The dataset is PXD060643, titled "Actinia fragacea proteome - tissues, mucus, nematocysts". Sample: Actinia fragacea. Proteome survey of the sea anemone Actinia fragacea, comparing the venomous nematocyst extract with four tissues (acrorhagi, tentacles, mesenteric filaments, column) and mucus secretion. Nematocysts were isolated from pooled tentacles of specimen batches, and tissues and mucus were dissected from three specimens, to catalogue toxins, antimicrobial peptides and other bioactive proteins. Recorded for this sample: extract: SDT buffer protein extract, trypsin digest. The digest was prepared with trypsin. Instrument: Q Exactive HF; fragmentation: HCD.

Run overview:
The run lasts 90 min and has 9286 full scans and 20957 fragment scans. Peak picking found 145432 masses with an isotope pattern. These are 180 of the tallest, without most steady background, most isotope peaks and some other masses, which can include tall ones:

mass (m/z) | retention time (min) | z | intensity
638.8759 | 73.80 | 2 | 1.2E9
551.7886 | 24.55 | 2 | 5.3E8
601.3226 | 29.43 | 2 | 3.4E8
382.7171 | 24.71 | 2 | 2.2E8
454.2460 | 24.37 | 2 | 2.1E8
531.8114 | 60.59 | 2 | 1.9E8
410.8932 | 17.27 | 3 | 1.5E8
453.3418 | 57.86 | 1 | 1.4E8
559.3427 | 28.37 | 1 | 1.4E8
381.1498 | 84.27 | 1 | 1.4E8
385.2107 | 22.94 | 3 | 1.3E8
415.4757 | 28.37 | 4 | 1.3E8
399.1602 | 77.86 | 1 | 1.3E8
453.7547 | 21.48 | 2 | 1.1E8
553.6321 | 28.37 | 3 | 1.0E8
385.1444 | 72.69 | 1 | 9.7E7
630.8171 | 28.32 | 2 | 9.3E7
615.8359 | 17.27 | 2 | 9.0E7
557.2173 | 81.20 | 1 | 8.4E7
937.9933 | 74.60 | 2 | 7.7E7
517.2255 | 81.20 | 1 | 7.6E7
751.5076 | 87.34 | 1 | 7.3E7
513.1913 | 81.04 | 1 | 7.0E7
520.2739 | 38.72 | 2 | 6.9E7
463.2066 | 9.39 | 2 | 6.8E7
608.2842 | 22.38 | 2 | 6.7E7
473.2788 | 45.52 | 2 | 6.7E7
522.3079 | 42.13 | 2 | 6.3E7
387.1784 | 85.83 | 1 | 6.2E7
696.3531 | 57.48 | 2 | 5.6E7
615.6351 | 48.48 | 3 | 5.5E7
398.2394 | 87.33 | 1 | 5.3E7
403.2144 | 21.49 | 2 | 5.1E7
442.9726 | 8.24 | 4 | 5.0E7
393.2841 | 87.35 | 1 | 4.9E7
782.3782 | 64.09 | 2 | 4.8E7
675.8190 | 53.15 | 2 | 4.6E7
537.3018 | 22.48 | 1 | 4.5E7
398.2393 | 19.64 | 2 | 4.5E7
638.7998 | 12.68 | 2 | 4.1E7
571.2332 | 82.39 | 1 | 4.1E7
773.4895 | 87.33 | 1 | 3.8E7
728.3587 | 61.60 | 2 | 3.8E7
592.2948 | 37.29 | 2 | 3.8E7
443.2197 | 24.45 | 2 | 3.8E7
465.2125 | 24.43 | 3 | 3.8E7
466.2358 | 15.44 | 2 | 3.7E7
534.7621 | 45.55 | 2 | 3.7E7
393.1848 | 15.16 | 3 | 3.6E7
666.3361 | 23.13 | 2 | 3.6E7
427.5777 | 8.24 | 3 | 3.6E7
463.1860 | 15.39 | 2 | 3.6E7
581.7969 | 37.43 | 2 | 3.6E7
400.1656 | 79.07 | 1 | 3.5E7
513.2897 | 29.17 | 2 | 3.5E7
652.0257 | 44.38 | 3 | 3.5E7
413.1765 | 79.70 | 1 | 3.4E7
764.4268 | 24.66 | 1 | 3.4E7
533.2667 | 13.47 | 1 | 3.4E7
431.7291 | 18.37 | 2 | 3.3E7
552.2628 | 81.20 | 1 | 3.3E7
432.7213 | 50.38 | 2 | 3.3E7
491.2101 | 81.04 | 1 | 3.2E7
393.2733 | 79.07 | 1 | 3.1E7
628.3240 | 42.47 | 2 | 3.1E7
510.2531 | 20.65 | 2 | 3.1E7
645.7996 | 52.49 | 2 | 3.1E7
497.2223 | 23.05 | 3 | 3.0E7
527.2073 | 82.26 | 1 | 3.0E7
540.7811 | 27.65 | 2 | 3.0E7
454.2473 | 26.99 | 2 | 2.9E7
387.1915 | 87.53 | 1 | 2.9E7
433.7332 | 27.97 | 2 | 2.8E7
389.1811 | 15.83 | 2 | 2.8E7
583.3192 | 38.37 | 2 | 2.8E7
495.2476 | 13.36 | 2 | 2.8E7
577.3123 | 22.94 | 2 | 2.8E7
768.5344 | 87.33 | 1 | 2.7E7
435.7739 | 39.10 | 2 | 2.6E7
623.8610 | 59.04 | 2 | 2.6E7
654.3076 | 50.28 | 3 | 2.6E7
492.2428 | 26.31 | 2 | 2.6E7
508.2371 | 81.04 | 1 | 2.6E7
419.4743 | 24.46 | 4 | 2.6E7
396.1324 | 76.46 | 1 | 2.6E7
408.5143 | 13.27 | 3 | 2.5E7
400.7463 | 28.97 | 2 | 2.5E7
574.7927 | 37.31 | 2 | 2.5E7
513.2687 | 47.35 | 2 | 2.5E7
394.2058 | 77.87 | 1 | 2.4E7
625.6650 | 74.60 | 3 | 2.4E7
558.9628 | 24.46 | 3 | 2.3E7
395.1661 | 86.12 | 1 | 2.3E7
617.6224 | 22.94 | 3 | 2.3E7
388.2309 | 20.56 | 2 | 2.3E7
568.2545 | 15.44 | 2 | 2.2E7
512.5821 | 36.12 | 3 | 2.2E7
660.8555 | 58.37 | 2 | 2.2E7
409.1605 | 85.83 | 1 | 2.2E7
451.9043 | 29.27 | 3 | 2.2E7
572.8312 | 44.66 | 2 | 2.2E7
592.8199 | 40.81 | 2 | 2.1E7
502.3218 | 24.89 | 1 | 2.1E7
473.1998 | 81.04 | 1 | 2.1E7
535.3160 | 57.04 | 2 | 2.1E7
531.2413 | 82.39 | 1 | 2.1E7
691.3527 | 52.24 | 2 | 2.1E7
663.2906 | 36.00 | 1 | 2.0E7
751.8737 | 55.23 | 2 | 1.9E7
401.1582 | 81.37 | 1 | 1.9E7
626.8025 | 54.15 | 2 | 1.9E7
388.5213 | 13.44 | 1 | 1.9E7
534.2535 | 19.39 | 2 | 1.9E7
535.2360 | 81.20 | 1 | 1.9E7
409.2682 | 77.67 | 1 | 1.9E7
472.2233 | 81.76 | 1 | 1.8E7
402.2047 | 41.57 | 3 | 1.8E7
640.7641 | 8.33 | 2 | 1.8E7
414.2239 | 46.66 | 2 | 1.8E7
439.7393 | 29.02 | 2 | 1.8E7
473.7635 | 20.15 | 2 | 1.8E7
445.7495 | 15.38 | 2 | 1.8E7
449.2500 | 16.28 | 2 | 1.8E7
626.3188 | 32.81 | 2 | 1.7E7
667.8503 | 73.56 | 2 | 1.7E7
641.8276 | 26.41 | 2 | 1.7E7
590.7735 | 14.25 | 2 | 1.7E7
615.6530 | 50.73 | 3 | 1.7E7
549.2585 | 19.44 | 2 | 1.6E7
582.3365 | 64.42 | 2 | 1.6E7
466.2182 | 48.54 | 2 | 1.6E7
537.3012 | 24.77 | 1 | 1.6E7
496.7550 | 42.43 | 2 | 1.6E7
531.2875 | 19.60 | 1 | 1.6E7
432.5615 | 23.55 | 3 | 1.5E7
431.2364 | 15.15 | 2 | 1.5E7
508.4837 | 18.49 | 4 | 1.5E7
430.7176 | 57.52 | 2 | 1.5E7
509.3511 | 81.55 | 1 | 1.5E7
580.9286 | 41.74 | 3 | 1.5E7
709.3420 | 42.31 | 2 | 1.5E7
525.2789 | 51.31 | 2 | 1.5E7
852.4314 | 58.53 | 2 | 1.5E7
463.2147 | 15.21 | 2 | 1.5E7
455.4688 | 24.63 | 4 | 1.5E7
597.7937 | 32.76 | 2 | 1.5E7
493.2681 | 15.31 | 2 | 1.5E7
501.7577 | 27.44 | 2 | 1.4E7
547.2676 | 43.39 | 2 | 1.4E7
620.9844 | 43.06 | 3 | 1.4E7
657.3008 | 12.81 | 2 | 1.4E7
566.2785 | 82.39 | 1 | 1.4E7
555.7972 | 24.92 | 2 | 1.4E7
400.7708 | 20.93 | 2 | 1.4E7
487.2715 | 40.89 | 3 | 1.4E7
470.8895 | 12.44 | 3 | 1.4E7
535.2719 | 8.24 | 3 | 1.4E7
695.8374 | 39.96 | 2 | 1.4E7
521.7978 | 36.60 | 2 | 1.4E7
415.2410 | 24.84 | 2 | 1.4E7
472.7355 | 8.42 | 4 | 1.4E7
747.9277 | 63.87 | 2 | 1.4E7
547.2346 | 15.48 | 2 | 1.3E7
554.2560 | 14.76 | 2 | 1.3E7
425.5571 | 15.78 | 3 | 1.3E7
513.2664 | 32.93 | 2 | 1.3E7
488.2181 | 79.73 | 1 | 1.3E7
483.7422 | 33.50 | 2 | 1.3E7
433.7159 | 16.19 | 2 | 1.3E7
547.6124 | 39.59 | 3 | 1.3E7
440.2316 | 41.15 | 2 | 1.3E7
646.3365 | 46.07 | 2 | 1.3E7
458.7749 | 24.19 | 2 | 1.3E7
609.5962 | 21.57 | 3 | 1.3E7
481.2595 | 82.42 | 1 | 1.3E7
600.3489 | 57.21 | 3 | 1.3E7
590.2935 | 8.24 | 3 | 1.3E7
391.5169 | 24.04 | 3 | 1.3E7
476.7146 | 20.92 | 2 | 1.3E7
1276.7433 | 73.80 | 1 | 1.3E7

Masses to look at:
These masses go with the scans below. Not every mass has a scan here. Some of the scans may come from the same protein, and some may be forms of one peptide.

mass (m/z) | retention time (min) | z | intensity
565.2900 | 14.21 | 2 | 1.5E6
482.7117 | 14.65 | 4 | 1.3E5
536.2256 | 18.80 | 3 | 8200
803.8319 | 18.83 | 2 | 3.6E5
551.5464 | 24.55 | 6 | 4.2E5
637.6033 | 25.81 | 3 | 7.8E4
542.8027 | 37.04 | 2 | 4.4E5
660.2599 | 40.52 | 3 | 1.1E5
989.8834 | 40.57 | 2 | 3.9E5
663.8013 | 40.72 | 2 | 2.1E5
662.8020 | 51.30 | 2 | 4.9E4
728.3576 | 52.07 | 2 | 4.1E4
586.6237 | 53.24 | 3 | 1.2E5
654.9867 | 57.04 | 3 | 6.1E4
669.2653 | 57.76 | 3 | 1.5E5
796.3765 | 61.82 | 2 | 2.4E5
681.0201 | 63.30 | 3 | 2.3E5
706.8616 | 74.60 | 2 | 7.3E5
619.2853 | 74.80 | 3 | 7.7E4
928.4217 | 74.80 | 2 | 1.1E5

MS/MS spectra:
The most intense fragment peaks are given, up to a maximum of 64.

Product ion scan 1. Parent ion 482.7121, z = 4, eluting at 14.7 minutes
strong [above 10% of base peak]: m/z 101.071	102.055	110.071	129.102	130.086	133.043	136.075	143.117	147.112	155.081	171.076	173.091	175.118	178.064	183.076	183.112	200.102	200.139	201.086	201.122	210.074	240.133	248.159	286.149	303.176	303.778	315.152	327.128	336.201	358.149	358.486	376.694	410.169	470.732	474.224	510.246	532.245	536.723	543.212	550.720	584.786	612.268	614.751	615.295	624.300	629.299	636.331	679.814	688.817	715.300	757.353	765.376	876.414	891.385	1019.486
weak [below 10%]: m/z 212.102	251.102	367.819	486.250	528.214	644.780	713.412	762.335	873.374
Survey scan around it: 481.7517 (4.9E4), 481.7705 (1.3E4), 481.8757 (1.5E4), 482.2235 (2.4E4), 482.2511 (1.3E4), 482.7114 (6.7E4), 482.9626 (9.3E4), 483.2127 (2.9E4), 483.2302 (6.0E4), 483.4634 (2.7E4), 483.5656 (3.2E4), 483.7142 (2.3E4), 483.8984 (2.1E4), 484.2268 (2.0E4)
Fragment matches: [(101.071, "immonium Q"), (110.071, "immonium H"), (133.043, "a1"), (136.075, "immonium Y"), (175.118, "y1"), (200.102, "int(AGA)"), (286.149, "y2-NH3"), (303.176, "y2"), (315.152, "y5 2+"), (327.128, "int(PND)"), (358.149, "int(HYG)"), (410.169, "b11 3+"), (474.224, "y9-H2O 2+"), (532.245, "y4"), (550.720, "b9 2+"), (612.268, "y5-NH3"), (614.751, "b11 2+"), (629.299, "y5"), (757.353, "y7")]
Matches:
* C(+57.02)C(+57.02)ATLHYGHAGAPNDQR [strong]

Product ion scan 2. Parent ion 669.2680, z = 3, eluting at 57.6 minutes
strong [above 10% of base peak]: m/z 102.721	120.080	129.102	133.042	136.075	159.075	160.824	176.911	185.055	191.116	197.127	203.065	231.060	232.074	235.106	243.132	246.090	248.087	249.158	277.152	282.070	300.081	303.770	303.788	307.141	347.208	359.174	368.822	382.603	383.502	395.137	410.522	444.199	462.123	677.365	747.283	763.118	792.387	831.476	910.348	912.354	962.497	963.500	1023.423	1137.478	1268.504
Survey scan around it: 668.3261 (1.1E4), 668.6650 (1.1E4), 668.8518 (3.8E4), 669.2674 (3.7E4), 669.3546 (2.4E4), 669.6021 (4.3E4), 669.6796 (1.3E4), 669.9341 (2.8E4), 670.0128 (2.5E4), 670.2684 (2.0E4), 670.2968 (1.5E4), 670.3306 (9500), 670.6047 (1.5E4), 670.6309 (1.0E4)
Fragment matches: [(129.102, "y1-H2O"), (133.042, "immonium C(cam)"), (136.075, "immonium Y"), (203.065, "a2"), (231.060, "b2"), (307.141, "y2"), (359.174, "int(LMN)"), (395.137, "int(C(+57.02)AY)"), (444.199, "y3"), (462.123, "b4"), (747.283, "y6"), (910.348, "y7"), (1023.423, "y8"), (1137.478, "y9"), (1268.504, "y10")]
Matches:
* DDC(+57.02)AYLMNLYGMDHC(+57.02)K [very strong]

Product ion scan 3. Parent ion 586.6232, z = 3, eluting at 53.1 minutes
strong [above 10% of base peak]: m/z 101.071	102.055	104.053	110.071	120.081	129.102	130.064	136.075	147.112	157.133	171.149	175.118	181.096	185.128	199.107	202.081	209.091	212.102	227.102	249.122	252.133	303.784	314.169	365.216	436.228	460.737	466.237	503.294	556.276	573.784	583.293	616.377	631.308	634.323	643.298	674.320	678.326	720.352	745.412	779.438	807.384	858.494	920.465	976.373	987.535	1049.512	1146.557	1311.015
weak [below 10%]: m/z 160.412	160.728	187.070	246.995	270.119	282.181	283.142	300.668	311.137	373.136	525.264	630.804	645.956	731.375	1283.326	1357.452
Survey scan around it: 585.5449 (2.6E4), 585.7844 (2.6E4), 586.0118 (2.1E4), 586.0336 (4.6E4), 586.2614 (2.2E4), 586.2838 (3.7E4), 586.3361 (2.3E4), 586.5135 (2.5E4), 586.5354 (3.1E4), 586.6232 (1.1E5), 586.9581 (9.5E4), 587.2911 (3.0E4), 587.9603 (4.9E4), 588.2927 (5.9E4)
Fragment matches: [(102.055, "a1"), (110.071, "immonium H"), (120.081, "immonium F"), (157.133, "int(AL-CO)"), (175.118, "y1"), (185.128, "int(AL)"), (199.107, "a2"), (202.081, "int(SN)"), (209.091, "b2-H2O"), (212.102, "int(NP)"), (227.102, "b2"), (282.181, "int(PAL)"), (436.228, "y3"), (460.737, "y7 2+"), (525.264, "y8 2+"), (573.784, "y9 2+"), (583.293, "y4"), (630.804, "y10 2+"), (631.308, "y10 2+ iso1"), (674.320, "y11 2+"), (720.352, "y5"), (807.384, "y6"), (920.465, "y7"), (1049.512, "y8"), (1146.557, "y9")]
Matches:
* EPALSNPEISHFFNR [very strong]

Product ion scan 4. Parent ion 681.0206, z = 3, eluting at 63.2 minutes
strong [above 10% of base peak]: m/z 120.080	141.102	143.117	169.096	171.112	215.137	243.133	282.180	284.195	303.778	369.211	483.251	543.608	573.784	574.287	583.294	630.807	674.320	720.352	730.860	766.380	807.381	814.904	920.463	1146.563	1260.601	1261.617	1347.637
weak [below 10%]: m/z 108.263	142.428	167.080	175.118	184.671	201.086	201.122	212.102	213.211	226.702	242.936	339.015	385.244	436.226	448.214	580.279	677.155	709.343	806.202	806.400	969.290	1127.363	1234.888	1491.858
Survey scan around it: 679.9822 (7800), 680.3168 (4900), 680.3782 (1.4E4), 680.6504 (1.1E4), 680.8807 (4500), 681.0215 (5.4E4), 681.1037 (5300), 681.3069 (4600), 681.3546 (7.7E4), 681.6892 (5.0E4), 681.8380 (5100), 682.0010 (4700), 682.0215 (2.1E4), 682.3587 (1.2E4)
Relative to scan 3, this peptide measures about 283.19 Da heavier. Shared peaks include scan 3's y4, y5, y6, y7, y9, y9 2+, y10 2+ and y11 2+.
Fragment matches: [(120.080, "immonium F"), (141.102, "int(PA-CO)"), (143.117, "a2"), (169.096, "int(PA)"), (171.112, "b2"), (175.118, "y1"), (201.122, "int(LS)"), (212.102, "int(NP)"), (215.137, "int(LE-CO)"), (243.133, "int(LE)"), (282.180, "int(PAL)"), (284.195, "b3"), (369.211, "int(PALS)"), (436.226, "y3"), (483.251, "int(PALSN)"), (573.784, "y9 2+"), (574.287, "y9 2+ iso1"), (583.294, "y4"), (630.807, "y10 2+"), (674.320, "y11 2+"), (720.352, "y5"), (730.860, "y12 2+"), (766.380, "y13 2+"), (806.400, "y14-NH3 2+"), (807.381, "y6"), (814.904, "y14 2+"), (920.463, "y7"), (1146.563, "y9"), (1260.601, "y10"), (1347.637, "y11")]
Matches:
* AVLEPALSNPEISHFFNR [very strong]

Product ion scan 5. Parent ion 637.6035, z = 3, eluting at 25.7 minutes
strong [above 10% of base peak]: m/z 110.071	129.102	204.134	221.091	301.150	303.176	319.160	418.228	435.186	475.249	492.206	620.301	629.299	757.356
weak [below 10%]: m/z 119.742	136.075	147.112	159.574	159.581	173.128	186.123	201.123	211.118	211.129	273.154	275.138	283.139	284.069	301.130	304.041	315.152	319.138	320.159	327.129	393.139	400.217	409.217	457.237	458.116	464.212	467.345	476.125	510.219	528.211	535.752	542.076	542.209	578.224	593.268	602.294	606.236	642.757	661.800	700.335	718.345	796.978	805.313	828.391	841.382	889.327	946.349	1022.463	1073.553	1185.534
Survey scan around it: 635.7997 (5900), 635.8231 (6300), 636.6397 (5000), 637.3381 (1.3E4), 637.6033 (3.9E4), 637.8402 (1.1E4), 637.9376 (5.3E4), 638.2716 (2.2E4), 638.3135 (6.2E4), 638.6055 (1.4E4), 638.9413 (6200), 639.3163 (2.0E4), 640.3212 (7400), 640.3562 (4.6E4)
Against scan 1, this peptide measures about 17.03 Da lighter. The peaks in common include scan 1's y2, y5, y5 2+ and y7. Shifted by that mass, divided by the ion's charge: scan 1's b9 2+ to 542.209, b11 2+ to 606.236.
Fragment matches: [(110.071, "immonium H"), (136.075, "immonium Y"), (303.176, "y2"), (304.041, "b2"), (315.152, "y5 2+"), (458.116, "b4-H2O"), (476.125, "b4"), (542.209, "b9 2+"), (593.268, "y11 2+"), (606.236, "b11 2+"), (629.299, "y5"), (661.800, "y12 2+"), (700.335, "y6"), (718.345, "y13 2+"), (757.356, "y7"), (828.391, "y8"), (889.327, "b7"), (946.349, "b8"), (1022.463, "y10"), (1185.534, "y11")]
Matches:
* C(+39.99)C(+57.02)ATLHYGHAGAPNDQR [strong]

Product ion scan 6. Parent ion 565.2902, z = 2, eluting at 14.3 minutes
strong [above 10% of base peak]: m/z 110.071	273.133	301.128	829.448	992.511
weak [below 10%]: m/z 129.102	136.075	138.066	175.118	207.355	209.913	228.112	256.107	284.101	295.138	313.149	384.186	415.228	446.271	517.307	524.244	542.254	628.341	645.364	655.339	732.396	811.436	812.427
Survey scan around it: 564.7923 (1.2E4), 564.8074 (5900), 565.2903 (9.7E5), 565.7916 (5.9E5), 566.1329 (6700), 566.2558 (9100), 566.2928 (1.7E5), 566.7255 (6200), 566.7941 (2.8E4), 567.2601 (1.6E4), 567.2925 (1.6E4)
Fragment matches: [(110.071, "immonium H"), (136.075, "immonium Y"), (175.118, "y1"), (273.133, "a2"), (295.138, "int(PSQ-H2O)"), (301.128, "b2"), (313.149, "int(PSQ)"), (384.186, "int(PSQA)"), (415.228, "y8 2+"), (446.271, "y4"), (517.307, "y5"), (542.254, "int(PSQASA)"), (628.341, "y6-NH3"), (645.364, "y6"), (732.396, "y7"), (811.436, "y8-H2O"), (812.427, "y8-NH3"), (829.448, "y8"), (992.511, "y9")]
Matches:
* HYPSQASALR [very strong]

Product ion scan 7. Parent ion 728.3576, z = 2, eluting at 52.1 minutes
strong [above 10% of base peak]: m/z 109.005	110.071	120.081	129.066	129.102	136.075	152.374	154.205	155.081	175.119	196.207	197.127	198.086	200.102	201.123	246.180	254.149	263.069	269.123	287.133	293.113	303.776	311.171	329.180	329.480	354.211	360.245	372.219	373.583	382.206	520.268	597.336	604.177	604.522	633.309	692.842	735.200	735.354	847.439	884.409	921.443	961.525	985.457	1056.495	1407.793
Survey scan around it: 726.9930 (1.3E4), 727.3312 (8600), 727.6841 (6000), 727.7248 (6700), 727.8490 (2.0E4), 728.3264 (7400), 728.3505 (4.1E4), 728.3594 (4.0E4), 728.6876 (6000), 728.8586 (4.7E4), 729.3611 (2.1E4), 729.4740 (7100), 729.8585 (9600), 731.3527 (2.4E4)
Fragment matches: [(120.081, "immonium F"), (129.066, "b2"), (129.102, "y1-H2O"), (200.102, "b3"), (246.180, "y2"), (269.123, "b4-H2O"), (287.133, "b4"), (329.180, "int(GASL)"), (382.206, "b5-H2O"), (597.336, "y5"), (692.842, "y14 2+"), (884.409, "y8"), (985.457, "y9"), (1056.495, "y10")]
Matches:
* AGASLATGDDFGFVK [very strong]

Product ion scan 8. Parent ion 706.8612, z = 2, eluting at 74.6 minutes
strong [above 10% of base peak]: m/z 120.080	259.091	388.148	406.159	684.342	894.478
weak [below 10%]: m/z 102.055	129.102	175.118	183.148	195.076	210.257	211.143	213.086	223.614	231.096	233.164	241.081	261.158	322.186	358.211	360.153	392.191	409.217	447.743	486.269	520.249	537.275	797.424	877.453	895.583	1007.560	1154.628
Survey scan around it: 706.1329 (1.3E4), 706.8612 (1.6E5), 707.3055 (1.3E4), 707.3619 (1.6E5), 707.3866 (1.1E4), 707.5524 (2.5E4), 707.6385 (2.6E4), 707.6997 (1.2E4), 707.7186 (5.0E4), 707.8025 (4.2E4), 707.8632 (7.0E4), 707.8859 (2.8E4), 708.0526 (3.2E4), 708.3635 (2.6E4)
Fragment matches: [(102.055, "a1"), (120.080, "immonium F"), (175.118, "y1"), (183.148, "int(LP-CO)"), (211.143, "int(LP)"), (231.096, "a2"), (233.164, "int(FL-CO)"), (241.081, "b2-H2O"), (259.091, "b2"), (261.158, "int(FL)"), (322.186, "y2"), (358.211, "int(FLP)"), (388.148, "b3-H2O"), (392.191, "y3-NH3"), (406.159, "b3"), (409.217, "y3"), (447.743, "y7 2+"), (486.269, "int(PIFQ)"), (520.249, "y4-NH3"), (537.275, "y4"), (684.342, "y5"), (797.424, "y6"), (877.453, "y7-NH3"), (894.478, "y7"), (1007.560, "y8"), (1154.628, "y9")]
Matches:
* EEFLPIFQSFR [very strong]

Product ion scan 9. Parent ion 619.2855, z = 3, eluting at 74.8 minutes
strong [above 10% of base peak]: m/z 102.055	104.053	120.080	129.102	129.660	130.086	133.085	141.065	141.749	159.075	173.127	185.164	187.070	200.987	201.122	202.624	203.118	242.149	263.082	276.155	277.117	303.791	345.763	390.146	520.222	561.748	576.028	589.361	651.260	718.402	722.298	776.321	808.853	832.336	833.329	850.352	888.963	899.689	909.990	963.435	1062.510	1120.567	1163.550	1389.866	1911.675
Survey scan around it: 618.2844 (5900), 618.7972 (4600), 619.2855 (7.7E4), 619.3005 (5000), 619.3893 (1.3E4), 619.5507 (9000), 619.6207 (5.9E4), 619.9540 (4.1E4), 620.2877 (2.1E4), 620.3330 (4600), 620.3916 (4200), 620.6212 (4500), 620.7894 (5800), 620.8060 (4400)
Fragment matches: [(102.055, "immonium E"), (104.053, "immonium M"), (120.080, "immonium F"), (129.102, "y1-H2O"), (130.086, "y1-NH3"), (159.075, "a2"), (173.127, "int(VT-CO)"), (187.070, "b2"), (201.122, "int(VT)"), (242.149, "int(LQ)"), (276.155, "y2"), (277.117, "int(EF)"), (520.222, "y4"), (651.260, "y5"), (722.298, "y6"), (776.321, "b7-H2O"), (832.336, "y7-H2O"), (833.329, "y7-NH3"), (850.352, "y7"), (963.435, "y8"), (1062.510, "y9"), (1163.550, "y10")]
Matches:
* GEEFMVTVLQAMDEEK [very strong]

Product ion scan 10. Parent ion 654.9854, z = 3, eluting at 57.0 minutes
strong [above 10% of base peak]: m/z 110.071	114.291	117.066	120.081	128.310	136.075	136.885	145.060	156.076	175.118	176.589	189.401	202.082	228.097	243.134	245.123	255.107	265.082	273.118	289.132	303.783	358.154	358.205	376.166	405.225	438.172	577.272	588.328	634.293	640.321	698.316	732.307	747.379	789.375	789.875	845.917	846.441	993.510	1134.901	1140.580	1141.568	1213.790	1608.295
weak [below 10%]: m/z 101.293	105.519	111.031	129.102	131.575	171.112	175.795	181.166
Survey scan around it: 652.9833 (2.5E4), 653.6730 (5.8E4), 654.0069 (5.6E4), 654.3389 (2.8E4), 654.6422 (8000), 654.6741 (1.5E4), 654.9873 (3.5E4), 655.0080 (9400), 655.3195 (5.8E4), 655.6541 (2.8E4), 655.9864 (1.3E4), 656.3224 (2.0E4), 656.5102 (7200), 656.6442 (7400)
Fragment matches: [(110.071, "immonium H"), (117.066, "a2"), (120.081, "immonium F"), (145.060, "b2"), (171.112, "int(IG)"), (175.118, "y1"), (202.082, "b3"), (245.123, "a4"), (255.107, "b4-H2O"), (273.118, "b4"), (289.132, "y2-NH3"), (405.225, "y3"), (438.172, "int(ANDH)"), (577.272, "y5"), (634.293, "y6"), (747.379, "y7"), (789.375, "y14 2+"), (789.875, "y14 2+ iso1"), (845.917, "y15 2+"), (846.441, "y8"), (993.510, "y9"), (1140.580, "y10")]
Matches:
* SGGAIANDHFFVIGGDVMR [very strong]

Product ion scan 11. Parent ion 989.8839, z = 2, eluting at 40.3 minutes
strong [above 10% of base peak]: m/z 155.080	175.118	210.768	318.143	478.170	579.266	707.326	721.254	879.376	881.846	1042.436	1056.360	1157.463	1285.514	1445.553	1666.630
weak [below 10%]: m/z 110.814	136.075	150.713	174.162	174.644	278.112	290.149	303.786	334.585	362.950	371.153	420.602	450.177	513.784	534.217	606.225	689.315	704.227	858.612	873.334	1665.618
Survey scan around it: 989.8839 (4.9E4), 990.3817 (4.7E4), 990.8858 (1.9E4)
Fragment matches: [(136.075, "immonium Y"), (155.080, "int(PG)"), (175.118, "y1"), (318.143, "int(PGY)"), (371.153, "b4"), (478.170, "int(PGYC(+57.02))"), (534.217, "b5"), (579.266, "y4"), (707.326, "y5"), (721.254, "int(PGYC(+57.02)QD)"), (873.334, "y14-NH3 2+"), (879.376, "y7"), (881.846, "y14 2+"), (1042.436, "y8"), (1157.463, "y9"), (1285.514, "y10"), (1445.553, "y11")]
Matches:
* TDPGYC(+57.02)QDYGDQPFC(+57.02)R [very strong]

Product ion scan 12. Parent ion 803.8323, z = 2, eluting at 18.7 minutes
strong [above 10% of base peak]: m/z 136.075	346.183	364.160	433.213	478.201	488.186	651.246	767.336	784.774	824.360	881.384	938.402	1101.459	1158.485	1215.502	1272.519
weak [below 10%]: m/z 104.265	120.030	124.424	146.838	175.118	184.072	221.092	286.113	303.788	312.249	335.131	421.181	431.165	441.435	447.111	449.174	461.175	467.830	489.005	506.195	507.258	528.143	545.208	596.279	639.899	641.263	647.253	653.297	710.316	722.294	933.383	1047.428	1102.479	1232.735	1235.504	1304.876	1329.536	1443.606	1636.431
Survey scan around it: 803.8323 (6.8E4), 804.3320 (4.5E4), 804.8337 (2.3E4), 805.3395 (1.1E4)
Fragment matches: [(136.075, "immonium Y"), (175.118, "y1"), (335.131, "b4"), (346.183, "y4"), (421.181, "a6"), (431.165, "b6-H2O"), (449.174, "b6"), (478.201, "a7"), (488.186, "b7-H2O"), (506.195, "b7"), (545.208, "b8-H2O"), (653.297, "y7"), (710.316, "y8"), (767.336, "y9"), (824.360, "y10"), (1101.459, "y13"), (1158.485, "y14"), (1215.502, "y15"), (1272.519, "y16")]
Matches:
* GGGYGGGGGYGGGSGYGGGR [very strong]

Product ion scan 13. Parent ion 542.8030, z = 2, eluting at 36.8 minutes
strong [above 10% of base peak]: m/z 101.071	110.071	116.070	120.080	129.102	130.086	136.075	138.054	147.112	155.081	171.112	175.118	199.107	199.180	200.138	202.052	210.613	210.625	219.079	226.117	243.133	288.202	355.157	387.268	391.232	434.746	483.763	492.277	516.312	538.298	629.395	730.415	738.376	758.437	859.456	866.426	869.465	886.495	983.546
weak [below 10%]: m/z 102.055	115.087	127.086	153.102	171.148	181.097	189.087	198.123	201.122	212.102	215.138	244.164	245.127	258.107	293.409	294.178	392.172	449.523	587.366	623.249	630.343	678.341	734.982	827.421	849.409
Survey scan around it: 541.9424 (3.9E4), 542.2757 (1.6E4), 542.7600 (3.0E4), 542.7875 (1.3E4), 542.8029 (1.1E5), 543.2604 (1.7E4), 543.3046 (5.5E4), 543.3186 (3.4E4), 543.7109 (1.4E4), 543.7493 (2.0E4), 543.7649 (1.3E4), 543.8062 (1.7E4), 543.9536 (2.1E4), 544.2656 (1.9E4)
Fragment matches: [(101.071, "immonium Q"), (102.055, "immonium E"), (171.112, "a2"), (175.118, "y1"), (181.097, "b2-H2O"), (198.123, "int(PQ-CO)"), (199.107, "b2"), (215.138, "int(EL-CO)"), (226.117, "int(PQ)"), (243.133, "int(EL)"), (258.107, "int(QE)"), (288.202, "y2"), (355.157, "int(PQE)"), (387.268, "y3"), (434.746, "y7-H2O 2+"), (483.763, "y8-NH3 2+"), (492.277, "y8 2+"), (516.312, "y4"), (629.395, "y5"), (758.437, "y6"), (869.465, "y7-NH3"), (886.495, "y7"), (983.546, "y8")]
Matches:
* TPQELEVLR [very strong]

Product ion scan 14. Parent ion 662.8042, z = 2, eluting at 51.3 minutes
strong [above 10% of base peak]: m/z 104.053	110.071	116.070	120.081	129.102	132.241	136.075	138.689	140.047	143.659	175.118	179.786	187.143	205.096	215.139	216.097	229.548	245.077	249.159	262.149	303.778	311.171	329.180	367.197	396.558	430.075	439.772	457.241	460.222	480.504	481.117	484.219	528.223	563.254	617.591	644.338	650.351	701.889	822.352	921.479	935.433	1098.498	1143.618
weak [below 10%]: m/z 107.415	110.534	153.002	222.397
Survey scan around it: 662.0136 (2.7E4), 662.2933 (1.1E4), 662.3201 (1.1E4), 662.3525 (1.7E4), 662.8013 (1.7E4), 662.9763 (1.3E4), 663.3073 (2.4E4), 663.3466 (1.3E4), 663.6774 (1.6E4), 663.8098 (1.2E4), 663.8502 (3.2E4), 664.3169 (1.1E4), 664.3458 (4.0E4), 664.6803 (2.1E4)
Fragment matches: [(136.075, "immonium Y"), (175.118, "y1"), (262.149, "y2"), (563.254, "y4"), (822.352, "y6"), (935.433, "y7"), (1098.498, "y8")]
Matches:
* EPYIC(+57.02)VWDSR [strong]

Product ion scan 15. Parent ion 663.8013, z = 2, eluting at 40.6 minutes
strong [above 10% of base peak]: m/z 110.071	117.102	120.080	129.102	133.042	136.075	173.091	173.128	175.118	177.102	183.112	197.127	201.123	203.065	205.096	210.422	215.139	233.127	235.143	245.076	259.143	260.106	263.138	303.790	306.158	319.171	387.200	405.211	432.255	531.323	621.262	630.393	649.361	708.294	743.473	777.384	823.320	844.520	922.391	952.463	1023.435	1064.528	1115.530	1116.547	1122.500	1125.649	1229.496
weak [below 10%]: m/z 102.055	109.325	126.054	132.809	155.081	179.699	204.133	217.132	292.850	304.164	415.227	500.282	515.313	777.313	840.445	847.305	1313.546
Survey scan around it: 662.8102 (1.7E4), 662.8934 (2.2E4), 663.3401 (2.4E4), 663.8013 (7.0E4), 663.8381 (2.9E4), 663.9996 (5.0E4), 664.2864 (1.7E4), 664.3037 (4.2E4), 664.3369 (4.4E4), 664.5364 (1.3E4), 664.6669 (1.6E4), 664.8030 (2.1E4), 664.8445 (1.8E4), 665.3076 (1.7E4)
Fragment matches: [(102.055, "immonium E"), (120.080, "immonium F"), (173.128, "int(VT-CO)"), (175.118, "y1"), (177.102, "a2"), (183.112, "int(VT-H2O)"), (201.123, "int(VT)"), (203.065, "int(DS)"), (205.096, "b2"), (245.076, "int(ED)"), (304.164, "b3"), (306.158, "y2"), (387.200, "b4-H2O"), (405.211, "b4"), (621.262, "y5"), (708.294, "y6"), (823.320, "y7"), (922.391, "y8"), (1023.435, "y9"), (1122.500, "y10")]
Matches:
* GFVTVDSAEDMR [very strong]

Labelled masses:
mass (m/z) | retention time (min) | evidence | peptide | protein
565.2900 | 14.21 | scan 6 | HYPSQASALR | Eukaryotic translation initiation factor 5A (A0A6P8HHL6)
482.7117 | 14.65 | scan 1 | C(+57.02)C(+57.02)ATLHYGHAGAPNDQR | Xaa-Pro dipeptidase (A0A6P8HKP6)
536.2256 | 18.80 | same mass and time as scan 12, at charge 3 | GGGYGGGGGYGGGSGYGGGR | Glycine-rich RNA-binding protein-like isoform X1 (A0A6P8I4P7)
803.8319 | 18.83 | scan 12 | GGGYGGGGGYGGGSGYGGGR | Glycine-rich RNA-binding protein-like isoform X1 (A0A6P8I4P7)
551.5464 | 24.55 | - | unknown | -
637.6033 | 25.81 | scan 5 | C(+39.99)C(+57.02)ATLHYGHAGAPNDQR | Xaa-Pro dipeptidase (A0A6P8HKP6)
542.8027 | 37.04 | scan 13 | TPQELEVLR | Xaa-Pro dipeptidase (A0A6P8HKP6)
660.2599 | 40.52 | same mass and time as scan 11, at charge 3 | TDPGYC(+57.02)QDYGDQPFC(+57.02)R | Uncharacterized protein LOC116297886 (A0A6P8I2N1)
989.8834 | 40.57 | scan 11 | TDPGYC(+57.02)QDYGDQPFC(+57.02)R | Uncharacterized protein LOC116297886 (A0A6P8I2N1)
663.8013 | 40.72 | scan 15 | GFVTVDSAEDMR | Glycine-rich RNA-binding protein-like isoform X1 (A0A6P8I4P7)
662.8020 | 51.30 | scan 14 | EPYIC(+57.02)VWDSR | Echinoderm microtubule-associated protein-like 6 (A0A6P8IWD2)
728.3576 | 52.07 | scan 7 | AGASLATGDDFGFVK | Echinoderm microtubule-associated protein-like 6 (A0A6P8IWD2)
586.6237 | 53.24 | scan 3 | EPALSNPEISHFFNR | Xaa-Pro dipeptidase (A0A6P8HKP6)
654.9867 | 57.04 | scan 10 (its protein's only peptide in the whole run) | SGGAIANDHFFVIGGDVMR | Kelch domain-containing protein 8A-like isoform X1 (A0A6P8IXW4) (rests on one peptide)
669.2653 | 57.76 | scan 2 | DDC(+57.02)AYLMNLYGMDHC(+57.02)K | Uncharacterized protein LOC116297886 (A0A6P8I2N1)
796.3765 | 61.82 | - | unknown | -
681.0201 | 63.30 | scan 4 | AVLEPALSNPEISHFFNR | Xaa-Pro dipeptidase (A0A6P8HKP6)
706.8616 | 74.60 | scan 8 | EEFLPIFQSFR | Myosin-2 essential light chain-like (A0A6P8IXX1)
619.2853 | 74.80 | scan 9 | GEEFMVTVLQAMDEEK | Eukaryotic translation initiation factor 5A (A0A6P8HHL6)
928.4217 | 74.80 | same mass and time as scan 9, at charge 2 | GEEFMVTVLQAMDEEK | Eukaryotic translation initiation factor 5A (A0A6P8HHL6)

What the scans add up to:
- Scans 1, 3, 4, 5 and 13: 4 peptides of Xaa-Pro dipeptidase (LOC116293104, A0A6P8HKP6, Actinia tenebrosa). These scans cover residues 187-195, 249-265 and 419-436 of its 495 residues.
- Scans 2 and 11: 2 peptides of Uncharacterized protein LOC116297886 (LOC116297886, A0A6P8I2N1, Actinia tenebrosa). These scans cover residues 62-77 and 102-117 of its 144 residues.
- Scans 6 and 9: 2 peptides of Eukaryotic translation initiation factor 5A (LOC116291404, A0A6P8HHL6, Actinia tenebrosa). These scans cover residues 15-24 and 129-144 of its 154 residues.
- Scans 7 and 14: 2 peptides of Echinoderm microtubule-associated protein-like 6 (LOC116305603, A0A6P8IWD2, Actinia tenebrosa). These scans cover residues 84-93 and 1909-1923 of its 1974 residues.
- Scans 12 and 15: 2 peptides of Glycine-rich RNA-binding protein-like isoform X1 (LOC116299049, A0A6P8I4P7, Actinia tenebrosa). These scans cover residues 49-60 and 125-144 of its 188 residues.